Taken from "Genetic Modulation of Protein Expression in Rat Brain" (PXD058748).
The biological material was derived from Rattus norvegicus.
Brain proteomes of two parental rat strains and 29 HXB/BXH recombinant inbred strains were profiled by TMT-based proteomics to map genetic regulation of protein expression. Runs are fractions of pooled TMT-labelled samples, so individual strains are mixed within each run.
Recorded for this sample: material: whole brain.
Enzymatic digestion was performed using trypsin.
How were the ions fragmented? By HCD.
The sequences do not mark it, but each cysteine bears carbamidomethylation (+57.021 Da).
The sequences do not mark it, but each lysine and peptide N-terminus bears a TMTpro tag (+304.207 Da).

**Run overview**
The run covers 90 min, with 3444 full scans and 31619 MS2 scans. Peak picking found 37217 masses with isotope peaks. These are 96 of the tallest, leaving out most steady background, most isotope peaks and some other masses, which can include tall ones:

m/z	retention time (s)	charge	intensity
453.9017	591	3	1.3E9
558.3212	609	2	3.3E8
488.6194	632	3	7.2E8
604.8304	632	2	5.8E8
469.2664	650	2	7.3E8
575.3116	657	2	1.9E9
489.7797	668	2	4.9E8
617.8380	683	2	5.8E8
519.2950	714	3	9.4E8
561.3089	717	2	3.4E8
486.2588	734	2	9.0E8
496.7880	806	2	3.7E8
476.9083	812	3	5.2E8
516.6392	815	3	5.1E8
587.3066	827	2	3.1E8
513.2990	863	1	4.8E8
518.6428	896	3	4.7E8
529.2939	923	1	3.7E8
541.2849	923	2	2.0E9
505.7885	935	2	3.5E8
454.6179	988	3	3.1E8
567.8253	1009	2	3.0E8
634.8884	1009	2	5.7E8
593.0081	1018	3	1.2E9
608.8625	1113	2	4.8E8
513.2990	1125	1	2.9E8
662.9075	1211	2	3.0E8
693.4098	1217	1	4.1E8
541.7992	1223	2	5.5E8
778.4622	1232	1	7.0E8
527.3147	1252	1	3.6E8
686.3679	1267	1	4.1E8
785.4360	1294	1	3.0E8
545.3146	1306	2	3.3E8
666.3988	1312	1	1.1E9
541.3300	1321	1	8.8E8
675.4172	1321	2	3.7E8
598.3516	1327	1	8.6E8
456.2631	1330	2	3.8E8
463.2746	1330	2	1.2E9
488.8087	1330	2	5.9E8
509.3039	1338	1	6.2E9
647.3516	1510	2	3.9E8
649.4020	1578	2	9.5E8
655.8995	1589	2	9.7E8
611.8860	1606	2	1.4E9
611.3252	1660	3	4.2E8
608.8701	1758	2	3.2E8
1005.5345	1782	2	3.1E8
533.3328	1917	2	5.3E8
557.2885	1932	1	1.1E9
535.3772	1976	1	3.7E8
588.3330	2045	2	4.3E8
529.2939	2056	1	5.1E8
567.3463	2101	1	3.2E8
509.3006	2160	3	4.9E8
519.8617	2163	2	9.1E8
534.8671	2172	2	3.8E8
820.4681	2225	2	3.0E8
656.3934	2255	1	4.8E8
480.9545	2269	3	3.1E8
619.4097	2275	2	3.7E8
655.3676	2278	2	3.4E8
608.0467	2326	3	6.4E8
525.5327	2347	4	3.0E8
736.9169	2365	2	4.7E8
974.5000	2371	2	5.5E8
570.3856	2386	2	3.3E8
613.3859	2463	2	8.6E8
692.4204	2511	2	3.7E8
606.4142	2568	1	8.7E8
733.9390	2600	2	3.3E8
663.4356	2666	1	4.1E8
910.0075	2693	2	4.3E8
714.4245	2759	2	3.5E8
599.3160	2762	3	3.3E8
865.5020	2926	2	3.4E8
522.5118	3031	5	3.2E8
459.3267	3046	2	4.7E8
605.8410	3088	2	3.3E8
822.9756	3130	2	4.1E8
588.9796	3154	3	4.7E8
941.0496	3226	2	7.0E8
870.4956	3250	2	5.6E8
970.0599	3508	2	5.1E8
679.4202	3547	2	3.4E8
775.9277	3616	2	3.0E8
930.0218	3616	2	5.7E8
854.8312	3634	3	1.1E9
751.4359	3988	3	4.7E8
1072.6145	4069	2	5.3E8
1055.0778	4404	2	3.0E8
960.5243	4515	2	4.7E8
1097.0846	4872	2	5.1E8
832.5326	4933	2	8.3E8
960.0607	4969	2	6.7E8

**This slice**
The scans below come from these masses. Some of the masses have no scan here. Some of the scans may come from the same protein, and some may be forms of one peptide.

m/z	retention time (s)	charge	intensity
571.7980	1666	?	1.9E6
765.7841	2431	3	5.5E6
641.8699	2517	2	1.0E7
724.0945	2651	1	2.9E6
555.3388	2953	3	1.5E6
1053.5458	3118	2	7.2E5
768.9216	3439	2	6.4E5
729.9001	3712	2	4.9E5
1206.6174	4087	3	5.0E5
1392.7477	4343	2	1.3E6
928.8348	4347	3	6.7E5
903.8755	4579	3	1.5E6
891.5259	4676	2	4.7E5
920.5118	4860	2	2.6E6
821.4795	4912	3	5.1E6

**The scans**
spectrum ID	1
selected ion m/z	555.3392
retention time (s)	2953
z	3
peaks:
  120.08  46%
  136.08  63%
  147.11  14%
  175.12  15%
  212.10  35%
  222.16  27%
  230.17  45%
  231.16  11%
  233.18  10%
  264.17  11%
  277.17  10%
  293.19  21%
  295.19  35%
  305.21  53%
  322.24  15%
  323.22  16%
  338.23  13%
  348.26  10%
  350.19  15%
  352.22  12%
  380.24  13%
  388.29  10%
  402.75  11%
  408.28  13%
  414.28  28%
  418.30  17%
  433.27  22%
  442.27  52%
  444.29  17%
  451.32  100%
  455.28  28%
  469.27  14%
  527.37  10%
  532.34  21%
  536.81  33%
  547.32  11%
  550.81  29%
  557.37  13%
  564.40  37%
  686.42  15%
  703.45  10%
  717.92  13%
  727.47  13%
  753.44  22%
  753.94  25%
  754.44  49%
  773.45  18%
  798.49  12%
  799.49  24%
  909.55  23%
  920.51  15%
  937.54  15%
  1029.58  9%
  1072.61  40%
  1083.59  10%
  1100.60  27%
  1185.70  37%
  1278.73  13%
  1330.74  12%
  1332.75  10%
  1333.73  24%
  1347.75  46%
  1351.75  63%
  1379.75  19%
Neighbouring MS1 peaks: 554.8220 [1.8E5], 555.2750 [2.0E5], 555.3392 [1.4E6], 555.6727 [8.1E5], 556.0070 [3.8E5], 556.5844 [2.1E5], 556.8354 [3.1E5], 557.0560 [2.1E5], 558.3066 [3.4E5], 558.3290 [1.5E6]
Sequence: RLESFYIK [99%]
Source protein: Beta-hexosaminidase subunit beta (Hexb, Q6AXR4)
Ion assignments:
120.08 immonium F
136.08 immonium Y
231.16 b1²⁺
305.21 tag ion
352.22 b3²⁺
451.32 y1
469.27 b5²⁺
550.81 b6²⁺
557.37 b2-NH3
564.40 y2
686.42 b3-NH3
703.45 b3
727.47 y3
773.45 b4-NH3
909.55 a5
920.51 b5-NH3
937.54 b5
1072.61 a6
1100.60 b6

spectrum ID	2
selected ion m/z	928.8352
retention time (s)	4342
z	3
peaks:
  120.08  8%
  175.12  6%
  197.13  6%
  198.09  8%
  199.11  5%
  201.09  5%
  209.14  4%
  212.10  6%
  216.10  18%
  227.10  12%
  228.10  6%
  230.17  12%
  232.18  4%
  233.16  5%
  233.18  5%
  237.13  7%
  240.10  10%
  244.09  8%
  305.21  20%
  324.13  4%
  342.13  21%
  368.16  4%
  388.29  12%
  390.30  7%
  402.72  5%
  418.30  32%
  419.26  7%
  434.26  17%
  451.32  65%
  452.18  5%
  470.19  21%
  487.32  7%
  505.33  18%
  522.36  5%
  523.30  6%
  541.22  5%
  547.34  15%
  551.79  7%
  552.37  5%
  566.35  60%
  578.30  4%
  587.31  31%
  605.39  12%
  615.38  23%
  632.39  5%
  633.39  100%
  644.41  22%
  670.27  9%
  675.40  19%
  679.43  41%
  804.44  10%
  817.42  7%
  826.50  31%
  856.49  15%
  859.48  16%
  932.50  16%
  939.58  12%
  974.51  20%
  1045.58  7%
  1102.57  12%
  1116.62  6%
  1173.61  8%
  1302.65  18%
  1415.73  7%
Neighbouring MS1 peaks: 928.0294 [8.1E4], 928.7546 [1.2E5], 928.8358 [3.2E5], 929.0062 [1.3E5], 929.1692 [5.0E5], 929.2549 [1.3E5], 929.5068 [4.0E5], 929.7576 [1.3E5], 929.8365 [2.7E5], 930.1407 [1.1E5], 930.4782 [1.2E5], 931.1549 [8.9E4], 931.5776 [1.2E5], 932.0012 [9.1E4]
Sequence: LSQPEDQAEINTGSALFIDK [99%]
Source protein: Serine protease inhibitor A3K (Serpina3k, P05545)
Ion assignments:
120.08 immonium F
198.09 internal-SQ-H2O
199.11 internal-PE-CO
201.09 internal-AE
216.10 internal-SQ
227.10 internal-PE
244.09 internal-DQ
305.21 tag ion
342.13 internal-PED
390.30 a1
418.30 b1
451.32 y1
470.19 internal-QPED
487.32 b2-H2O
505.33 b2
541.22 internal-PEDQA
566.35 y2
605.39 a3
615.38 b3-H2O
633.39 b3
670.27 internal-PEDQAE
679.43 y3
826.50 y4
859.48 b5
939.58 y5
974.51 b6
1102.57 b7
1173.61 b8
1302.65 b9
1415.73 b10

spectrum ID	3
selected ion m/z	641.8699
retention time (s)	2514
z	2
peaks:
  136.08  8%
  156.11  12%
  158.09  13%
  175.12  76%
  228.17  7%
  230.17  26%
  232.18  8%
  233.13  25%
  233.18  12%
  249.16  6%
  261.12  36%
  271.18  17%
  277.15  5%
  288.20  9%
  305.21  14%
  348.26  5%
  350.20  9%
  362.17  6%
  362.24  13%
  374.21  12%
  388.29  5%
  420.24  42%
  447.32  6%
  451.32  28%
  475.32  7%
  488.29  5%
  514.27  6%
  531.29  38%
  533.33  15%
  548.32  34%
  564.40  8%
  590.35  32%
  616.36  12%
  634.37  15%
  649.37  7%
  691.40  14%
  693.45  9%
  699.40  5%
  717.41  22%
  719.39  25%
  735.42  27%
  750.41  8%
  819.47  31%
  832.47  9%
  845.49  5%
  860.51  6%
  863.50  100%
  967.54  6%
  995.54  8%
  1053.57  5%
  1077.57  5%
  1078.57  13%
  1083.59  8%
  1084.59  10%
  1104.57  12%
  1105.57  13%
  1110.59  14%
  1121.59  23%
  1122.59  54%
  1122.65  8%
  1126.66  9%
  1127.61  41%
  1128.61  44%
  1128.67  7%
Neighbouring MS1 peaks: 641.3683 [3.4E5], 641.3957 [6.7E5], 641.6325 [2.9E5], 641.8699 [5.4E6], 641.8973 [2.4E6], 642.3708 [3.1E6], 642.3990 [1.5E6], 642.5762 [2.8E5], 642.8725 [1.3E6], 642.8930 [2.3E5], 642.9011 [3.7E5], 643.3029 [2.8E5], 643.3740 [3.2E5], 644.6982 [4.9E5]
Sequence: DLTTPYIR [99%]
Source protein: Serine protease inhibitor A3K (Serpina3k, P05545)
Ion assignments:
136.08 immonium Y
158.09 y1-NH3
175.12 y1
233.13 internal-PY-CO
249.16 internal-YI-CO
261.12 internal-PY
271.18 y2-NH3
277.15 internal-YI
288.20 y2
305.21 tag ion
362.17 internal-TPY
374.21 internal-PYI
420.24 b1
531.29 y4-NH3
533.33 b2
548.32 y4
616.36 b3-H2O
634.37 b3
649.37 y5
717.41 b4-H2O
735.42 b4
750.41 y6
832.47 b5
845.49 y7-H2O
863.50 y7
967.54 a6
995.54 b6

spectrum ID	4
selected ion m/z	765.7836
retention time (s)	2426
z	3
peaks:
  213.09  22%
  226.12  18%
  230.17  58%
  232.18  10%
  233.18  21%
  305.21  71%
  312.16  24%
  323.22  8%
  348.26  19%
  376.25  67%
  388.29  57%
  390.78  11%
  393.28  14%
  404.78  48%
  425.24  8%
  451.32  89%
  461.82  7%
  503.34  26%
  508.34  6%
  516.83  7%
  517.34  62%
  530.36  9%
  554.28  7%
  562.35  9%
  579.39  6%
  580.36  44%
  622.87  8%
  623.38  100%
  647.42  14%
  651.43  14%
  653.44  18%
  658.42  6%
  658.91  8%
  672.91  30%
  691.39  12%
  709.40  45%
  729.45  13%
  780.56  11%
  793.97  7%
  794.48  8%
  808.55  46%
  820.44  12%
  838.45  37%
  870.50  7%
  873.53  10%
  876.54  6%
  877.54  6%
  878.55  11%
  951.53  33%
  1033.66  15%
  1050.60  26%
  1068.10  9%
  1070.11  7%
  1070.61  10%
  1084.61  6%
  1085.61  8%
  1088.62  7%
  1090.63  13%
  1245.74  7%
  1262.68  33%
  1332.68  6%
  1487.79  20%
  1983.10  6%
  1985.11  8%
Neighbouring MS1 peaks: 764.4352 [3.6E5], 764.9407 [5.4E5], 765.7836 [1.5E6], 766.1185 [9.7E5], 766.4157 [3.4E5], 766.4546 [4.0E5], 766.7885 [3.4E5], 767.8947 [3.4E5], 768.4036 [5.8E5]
Sequence: AKPQPDVLEEEK [99%]
Source protein: Transmembrane protein 192 (Tmem192, Q5U1Y0)
Ion assignments:
213.09 internal-PD
226.12 internal-PQ
305.21 tag ion
312.16 internal-PDV
348.26 a1
376.25 b1
404.78 b2²⁺
425.24 internal-PDVL
451.32 y1
517.34 b4²⁺
530.36 internal-KP
554.28 internal-PDVLE
562.35 y2-H2O
580.36 y2
623.38 b6²⁺
658.42 internal-KPQ
672.91 b7²⁺
691.39 y3-H2O
709.40 y3
729.45 b8²⁺
780.56 a2
793.97 b9²⁺
794.48 b9²⁺ isotope
808.55 b2
820.44 y4-H2O
838.45 y4
951.53 y5
1033.66 b4
1050.60 y6
1245.74 b6
1262.68 y8
1487.79 y10

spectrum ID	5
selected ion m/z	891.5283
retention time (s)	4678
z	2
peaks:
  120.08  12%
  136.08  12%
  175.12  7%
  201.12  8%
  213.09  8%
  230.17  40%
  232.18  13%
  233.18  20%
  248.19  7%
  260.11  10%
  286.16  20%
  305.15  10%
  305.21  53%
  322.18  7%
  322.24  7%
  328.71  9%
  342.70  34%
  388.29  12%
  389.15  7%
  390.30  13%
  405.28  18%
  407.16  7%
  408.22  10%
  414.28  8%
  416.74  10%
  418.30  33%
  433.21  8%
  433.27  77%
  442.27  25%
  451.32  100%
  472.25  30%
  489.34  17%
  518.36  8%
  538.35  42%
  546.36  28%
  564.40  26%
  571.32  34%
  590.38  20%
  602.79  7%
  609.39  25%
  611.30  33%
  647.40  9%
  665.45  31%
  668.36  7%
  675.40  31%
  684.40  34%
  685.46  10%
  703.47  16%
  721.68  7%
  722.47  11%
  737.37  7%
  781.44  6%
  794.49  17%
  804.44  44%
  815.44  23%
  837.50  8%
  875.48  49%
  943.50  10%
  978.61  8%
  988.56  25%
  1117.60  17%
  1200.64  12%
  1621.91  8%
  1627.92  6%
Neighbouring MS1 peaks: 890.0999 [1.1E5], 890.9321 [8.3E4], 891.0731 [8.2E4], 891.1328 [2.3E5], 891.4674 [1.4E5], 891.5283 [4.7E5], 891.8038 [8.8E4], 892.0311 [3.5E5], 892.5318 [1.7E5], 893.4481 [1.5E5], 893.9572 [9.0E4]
Sequence: QLEEALETLK [99%]
Source protein: BICD cargo adaptor 1 (Bicd1, A0A8I5ZKI9)
Ion assignments:
305.21 tag ion
405.28 a1
433.27 b1
451.32 y1
518.36 a2
546.36 b2
564.40 y2
647.40 a3
665.45 y3
675.40 b3
794.49 y4
804.44 b4
875.48 b5
978.61 y6
988.56 b6
1117.60 b7
1200.64 b8-H2O
Looks chimeric with: HELMQYDLETAAQDLASK, charge 3, m/z 891.14; its peaks: y2 538.35, b2 571.32, y3 609.39, b3 684.40, y4 722.47, b4 815.44, y5 837.50, b5 943.50

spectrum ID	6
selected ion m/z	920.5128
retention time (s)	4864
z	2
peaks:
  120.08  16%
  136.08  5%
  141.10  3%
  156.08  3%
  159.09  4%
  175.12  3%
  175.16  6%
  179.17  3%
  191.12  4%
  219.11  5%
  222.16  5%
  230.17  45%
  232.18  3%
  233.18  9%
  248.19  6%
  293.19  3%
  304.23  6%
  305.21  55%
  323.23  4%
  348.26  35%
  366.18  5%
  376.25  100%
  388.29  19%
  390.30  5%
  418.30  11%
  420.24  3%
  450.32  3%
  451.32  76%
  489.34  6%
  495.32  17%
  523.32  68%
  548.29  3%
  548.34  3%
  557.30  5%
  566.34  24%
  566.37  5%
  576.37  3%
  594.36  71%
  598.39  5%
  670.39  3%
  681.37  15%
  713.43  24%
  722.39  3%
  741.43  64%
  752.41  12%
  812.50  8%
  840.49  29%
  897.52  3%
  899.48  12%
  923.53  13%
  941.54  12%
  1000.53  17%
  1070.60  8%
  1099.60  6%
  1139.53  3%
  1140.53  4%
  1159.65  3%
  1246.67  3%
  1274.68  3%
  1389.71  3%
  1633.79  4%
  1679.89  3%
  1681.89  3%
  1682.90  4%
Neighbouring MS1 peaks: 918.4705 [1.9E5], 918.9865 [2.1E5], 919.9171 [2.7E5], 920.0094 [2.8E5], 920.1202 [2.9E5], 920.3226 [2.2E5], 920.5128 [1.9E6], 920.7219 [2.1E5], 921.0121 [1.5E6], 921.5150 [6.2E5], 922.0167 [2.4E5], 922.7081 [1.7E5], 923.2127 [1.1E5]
Sequence: AFAFVTFADDK [99%]
Source protein: TAR DNA-binding protein 43 (Tardbp, A0A8I6GLU8)
Ion assignments:
120.08 immonium F
191.12 internal-FA-CO
219.11 internal-FA
305.21 tag ion
348.26 a1
366.18 internal-FAF
376.25 b1
451.32 y1
495.32 a2
523.32 b2
548.34 y2-H2O
566.34 y2
566.37 a3
594.36 b3
681.37 y3
713.43 a4
741.43 b4
752.41 y4
812.50 a5
840.49 b5
899.48 y5
923.53 b6-H2O
941.54 b6
1000.53 y6
1070.60 b7-H2O
1099.60 y7
1159.65 b8
1246.67 y8
1274.68 b9
1389.71 b10

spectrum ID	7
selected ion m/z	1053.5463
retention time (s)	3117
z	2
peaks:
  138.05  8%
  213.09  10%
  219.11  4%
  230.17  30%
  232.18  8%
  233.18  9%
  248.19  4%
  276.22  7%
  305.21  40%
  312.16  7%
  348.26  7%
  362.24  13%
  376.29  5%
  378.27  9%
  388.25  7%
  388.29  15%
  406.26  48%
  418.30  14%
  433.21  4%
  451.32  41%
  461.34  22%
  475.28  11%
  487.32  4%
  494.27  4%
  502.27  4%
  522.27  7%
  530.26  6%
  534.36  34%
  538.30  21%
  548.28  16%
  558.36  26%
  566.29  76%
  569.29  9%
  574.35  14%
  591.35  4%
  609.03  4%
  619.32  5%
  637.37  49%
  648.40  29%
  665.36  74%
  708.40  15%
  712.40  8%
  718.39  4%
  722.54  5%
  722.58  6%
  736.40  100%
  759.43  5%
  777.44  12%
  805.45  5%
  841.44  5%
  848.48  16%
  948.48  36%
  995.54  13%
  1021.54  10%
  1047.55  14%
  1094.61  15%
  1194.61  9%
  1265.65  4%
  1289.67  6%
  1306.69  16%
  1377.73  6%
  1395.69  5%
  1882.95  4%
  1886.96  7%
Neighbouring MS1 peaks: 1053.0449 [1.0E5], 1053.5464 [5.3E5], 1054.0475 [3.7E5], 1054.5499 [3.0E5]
Sequence: TCVAPDVFAENM[Oxidation]K [99%]
Source protein: Hydroxymethylglutaryl-CoA synthase, cytoplasmic (Hmgcs1, P17425)
Ion assignments:
213.09 internal-PD
219.11 internal-FA
305.21 tag ion
312.16 internal-PDV
378.27 a1
406.26 b1
433.21 internal-DVFA
451.32 y1
530.26 internal-PDVFA
534.36 y2-CH4SO
538.30 a2
548.28 b2-H2O
566.29 b2
637.37 a3
648.40 y3-CH4SO
665.36 b3
708.40 a4
712.40 y3
718.39 b4-H2O
736.40 b4
777.44 y4-CH4SO
841.44 y4
848.48 y5-CH4SO
948.48 b6
995.54 y6-CH4SO
1021.54 precursor-CH4SO²⁺
1047.55 b7
1094.61 y7-CH4SO
1194.61 b8
1265.65 b9
1306.69 y9-CH4SO
1377.73 y10-CH4SO

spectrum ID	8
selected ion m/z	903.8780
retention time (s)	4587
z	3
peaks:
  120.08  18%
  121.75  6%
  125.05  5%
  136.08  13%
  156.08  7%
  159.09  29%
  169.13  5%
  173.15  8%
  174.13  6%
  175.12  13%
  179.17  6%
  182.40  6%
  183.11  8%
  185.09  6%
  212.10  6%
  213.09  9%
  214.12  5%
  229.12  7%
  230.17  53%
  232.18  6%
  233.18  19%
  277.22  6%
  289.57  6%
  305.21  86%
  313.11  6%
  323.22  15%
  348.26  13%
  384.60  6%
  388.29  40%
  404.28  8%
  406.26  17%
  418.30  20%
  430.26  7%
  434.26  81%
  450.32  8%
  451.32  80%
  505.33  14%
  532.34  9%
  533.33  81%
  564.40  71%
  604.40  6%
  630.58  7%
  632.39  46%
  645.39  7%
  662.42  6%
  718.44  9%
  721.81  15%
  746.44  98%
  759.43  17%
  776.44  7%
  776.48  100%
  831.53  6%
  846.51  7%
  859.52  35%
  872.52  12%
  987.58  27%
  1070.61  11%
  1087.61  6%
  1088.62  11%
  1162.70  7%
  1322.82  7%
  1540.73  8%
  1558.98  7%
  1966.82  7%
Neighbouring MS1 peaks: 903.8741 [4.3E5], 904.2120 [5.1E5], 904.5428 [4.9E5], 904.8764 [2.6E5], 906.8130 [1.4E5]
Sequence: EVVNIQTWINKPDIK [99%]
Source protein: TBC1 domain family member 23 (Tbc1d23, D4AAH9)
Ion assignments:
159.09 immonium W
185.09 internal-PD-CO
213.09 internal-PD
214.12 internal-VN
229.12 internal-DI
305.21 tag ion
406.26 a1
434.26 b1
451.32 y1
505.33 a2
533.33 b2
564.40 y2
604.40 a3
632.39 b3
645.39 internal-KPD
718.44 a4
746.44 b4
759.43 internal-NKPD
776.48 y4
831.53 a5
846.51 internal-WINK
859.52 b5
987.58 b6
1070.61 b7-H2O
1088.62 b7
1322.82 y6

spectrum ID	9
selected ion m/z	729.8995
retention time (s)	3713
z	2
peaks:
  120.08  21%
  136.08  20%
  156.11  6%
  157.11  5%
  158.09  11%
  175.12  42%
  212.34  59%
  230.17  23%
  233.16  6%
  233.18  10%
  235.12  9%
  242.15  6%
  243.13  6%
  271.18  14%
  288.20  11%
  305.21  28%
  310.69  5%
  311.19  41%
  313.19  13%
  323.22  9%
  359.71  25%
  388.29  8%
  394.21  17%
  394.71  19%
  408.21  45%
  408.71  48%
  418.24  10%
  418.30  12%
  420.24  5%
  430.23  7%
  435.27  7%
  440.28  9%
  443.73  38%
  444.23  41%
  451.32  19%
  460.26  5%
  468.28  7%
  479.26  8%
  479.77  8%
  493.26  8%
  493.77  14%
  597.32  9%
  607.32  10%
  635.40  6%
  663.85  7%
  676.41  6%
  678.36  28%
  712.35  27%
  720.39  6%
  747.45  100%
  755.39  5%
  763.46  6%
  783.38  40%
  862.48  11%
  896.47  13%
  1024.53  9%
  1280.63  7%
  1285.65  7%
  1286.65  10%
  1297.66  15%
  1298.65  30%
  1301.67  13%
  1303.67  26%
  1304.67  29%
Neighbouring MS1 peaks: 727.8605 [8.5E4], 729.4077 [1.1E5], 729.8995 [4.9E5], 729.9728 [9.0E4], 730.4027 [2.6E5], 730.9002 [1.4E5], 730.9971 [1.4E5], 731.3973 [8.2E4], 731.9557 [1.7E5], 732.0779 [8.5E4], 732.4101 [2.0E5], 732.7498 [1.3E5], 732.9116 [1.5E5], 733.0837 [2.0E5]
Sequence: YEDAIQFIR [99%]
Source protein: Protein tyrosine phosphatase type IVA 3 (Ptp4a3, A0A8I5Y855)
Ion assignments:
120.08 immonium F
136.08 immonium Y
157.11 y1-H2O
158.09 y1-NH3
175.12 y1
271.18 y2-NH3
288.20 y2
305.21 tag ion
313.19 internal-AIQ
418.24 y3-NH3
435.27 y3
440.28 a1
460.26 internal-AIQF
468.28 b1
597.32 b2
676.41 y5
712.35 b3
747.45 y6
755.39 a4
783.38 b4
862.48 y7
896.47 b5
1024.53 b6

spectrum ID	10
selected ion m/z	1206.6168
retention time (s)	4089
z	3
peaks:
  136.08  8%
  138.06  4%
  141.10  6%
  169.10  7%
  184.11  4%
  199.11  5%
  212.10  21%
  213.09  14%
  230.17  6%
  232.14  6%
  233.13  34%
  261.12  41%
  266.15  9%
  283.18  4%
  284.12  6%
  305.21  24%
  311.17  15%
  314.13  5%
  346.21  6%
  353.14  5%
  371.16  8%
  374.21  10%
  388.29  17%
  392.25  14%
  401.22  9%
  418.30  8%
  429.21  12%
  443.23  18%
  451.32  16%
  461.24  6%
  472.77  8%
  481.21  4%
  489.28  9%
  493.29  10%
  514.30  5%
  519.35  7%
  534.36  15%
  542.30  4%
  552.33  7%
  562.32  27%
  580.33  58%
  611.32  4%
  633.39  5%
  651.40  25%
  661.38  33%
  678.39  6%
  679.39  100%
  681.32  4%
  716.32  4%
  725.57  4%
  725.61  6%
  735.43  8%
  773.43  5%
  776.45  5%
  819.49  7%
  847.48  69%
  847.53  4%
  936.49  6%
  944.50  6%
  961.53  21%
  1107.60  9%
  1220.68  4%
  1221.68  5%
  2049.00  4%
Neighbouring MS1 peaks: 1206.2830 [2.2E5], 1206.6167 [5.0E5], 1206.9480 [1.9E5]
Sequence: STSVPAPYISVTPDASPNVFEEPESNM[Oxidation]K [90%]
Source protein: RCR-type E3 ubiquitin transferase (Mycbp2, A0A8I6A2N3)
Ion assignments:
136.08 immonium Y
141.10 internal-PA-CO
169.10 internal-PA
184.11 internal-PN-CO
199.11 internal-TP
212.10 internal-PN
213.09 internal-PD
233.13 internal-PY-CO
261.12 internal-PY
266.15 internal-PAP
284.12 internal-PDA
305.21 tag ion
311.17 internal-PNV
314.13 internal-TPD
371.16 internal-PDAS
374.21 internal-PYI
392.25 b1
429.21 internal-PAPY
451.32 y1
461.24 internal-PYIS
493.29 b2
534.36 y2-CH4SO
542.30 internal-PAPYI
552.33 a3
562.32 b3-H2O
580.33 b3
651.40 a4
661.38 b4-H2O
679.39 b4
716.32 internal-PNVFEE
735.43 y4-CH4SO
776.45 b5
819.49 a6
847.48 b6
961.53 y6-CH4SO
1107.60 b8
1220.68 b9
1221.68 b9 isotope

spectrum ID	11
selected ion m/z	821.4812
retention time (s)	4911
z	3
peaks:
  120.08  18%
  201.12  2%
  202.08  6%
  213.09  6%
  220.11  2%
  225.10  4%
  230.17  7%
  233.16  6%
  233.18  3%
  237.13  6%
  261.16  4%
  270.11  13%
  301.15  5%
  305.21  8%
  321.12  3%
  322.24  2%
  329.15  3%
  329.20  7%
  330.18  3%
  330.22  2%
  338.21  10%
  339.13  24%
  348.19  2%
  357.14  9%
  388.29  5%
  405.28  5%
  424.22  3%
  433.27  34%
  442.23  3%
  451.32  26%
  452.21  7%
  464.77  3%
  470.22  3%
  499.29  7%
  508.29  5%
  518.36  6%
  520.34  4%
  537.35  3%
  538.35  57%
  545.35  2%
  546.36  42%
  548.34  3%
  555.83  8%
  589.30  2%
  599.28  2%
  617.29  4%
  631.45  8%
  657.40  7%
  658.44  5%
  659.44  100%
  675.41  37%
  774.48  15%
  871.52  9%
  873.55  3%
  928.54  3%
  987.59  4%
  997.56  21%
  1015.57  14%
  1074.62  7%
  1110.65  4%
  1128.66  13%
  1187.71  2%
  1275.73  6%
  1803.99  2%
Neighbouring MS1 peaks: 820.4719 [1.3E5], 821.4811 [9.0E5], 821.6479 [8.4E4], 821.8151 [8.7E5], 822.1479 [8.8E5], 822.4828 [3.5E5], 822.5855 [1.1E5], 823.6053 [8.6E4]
Sequence: QLLPDGSLFISNVVHSK [99%]
Source protein: Neogenin (Neo1, P97603)
Ion assignments:
120.08 immonium F
201.12 internal-SL
202.08 internal-SN
213.09 internal-PD
225.10 internal-HS
233.16 internal-LF-CO
237.13 internal-VH
261.16 internal-LF
270.11 internal-PDG
301.15 internal-SNV
305.21 tag ion
329.20 y3-H2O²⁺
330.18 internal-SLF-H2O
338.21 y3²⁺
348.19 internal-SLF
357.14 internal-PDGS
405.28 a1
433.27 b1
451.32 y1
470.22 internal-PDGSL
518.36 a2
520.34 y2-H2O
538.35 y2
546.36 b2
617.29 internal-PDGSLF
631.45 a3
657.40 y3-H2O
659.44 b3
675.41 y3
774.48 y4
871.52 b5
873.55 y5
928.54 b6
987.59 y6
997.56 b7-H2O
1015.57 b7
1074.62 y7
1110.65 b8-H2O
1128.66 b8
1187.71 y8
1275.73 b9
1803.99 y14

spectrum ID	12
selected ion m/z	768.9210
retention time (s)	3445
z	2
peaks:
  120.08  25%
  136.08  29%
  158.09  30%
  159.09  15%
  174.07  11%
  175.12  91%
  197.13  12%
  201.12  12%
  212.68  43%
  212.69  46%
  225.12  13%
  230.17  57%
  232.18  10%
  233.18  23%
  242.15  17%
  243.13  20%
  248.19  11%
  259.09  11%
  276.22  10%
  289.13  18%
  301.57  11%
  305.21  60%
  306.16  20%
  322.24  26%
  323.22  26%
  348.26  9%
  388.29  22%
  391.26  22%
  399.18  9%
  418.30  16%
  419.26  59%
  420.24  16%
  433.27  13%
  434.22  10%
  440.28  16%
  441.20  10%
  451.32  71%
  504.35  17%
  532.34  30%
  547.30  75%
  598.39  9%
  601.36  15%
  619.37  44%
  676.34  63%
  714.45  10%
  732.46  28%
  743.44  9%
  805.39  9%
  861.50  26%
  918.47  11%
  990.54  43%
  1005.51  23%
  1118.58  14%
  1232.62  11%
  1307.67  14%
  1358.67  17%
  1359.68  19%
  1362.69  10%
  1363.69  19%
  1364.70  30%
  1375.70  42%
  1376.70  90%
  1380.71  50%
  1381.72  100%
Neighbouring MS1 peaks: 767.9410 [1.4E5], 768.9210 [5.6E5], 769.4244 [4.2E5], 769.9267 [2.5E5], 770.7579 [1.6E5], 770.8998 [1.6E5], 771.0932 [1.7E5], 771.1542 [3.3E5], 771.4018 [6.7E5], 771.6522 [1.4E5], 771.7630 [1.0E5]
Sequence: NLSLEELQMR [99%]
Source protein: Serine/threonine-protein kinase 3 (Stk3, O54748)
Ion assignments:
158.09 y1-NH3
175.12 y1
289.13 y2-NH3
305.21 tag ion
306.16 y2
391.26 a1
419.26 b1
434.22 y3
504.35 a2
532.34 b2
547.30 y4
601.36 b3-H2O
619.37 b3
676.34 y5
714.45 b4-H2O
732.46 b4
805.39 y6
861.50 b5
918.47 y7
990.54 b6
1005.51 y8
1118.58 y9

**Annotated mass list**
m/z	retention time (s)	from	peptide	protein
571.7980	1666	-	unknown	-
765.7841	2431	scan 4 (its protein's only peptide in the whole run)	AKPQPDVLEEEK	Tmem192 (rests on one peptide)
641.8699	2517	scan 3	DLTTPYIR	Serpina3k
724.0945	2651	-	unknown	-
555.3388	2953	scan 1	RLESFYIK	Hexb
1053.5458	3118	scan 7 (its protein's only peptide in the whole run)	TCVAPDVFAENM[Oxidation]K	Hmgcs1 (rests on one peptide)
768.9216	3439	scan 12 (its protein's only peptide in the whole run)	NLSLEELQMR	Stk3 (rests on one peptide)
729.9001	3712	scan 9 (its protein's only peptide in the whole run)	YEDAIQFIR	Ptp4a3 (rests on one peptide)
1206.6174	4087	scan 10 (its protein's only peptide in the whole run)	STSVPAPYISVTPDASPNVFEEPESNM[Oxidation]K	Mycbp2 (rests on one peptide)
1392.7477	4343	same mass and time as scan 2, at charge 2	LSQPEDQAEINTGSALFIDK	Serpina3k
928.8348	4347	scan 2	LSQPEDQAEINTGSALFIDK	Serpina3k
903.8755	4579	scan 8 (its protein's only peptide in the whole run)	EVVNIQTWINKPDIK	Tbc1d23 (rests on one peptide)
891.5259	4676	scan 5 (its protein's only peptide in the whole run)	QLEEALETLK	Bicd1 (rests on one peptide)
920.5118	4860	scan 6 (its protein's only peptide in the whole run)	AFAFVTFADDK	Tardbp (rests on one peptide)
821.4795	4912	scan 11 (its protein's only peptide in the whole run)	QLLPDGSLFISNVVHSK	Neo1 (rests on one peptide)

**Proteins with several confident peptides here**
- Scans 2 and 3: 2 peptides of Serine protease inhibitor A3K (Serpina3k, P05545). These scans cover residues 122-141 and 244-251 of its 416 residues.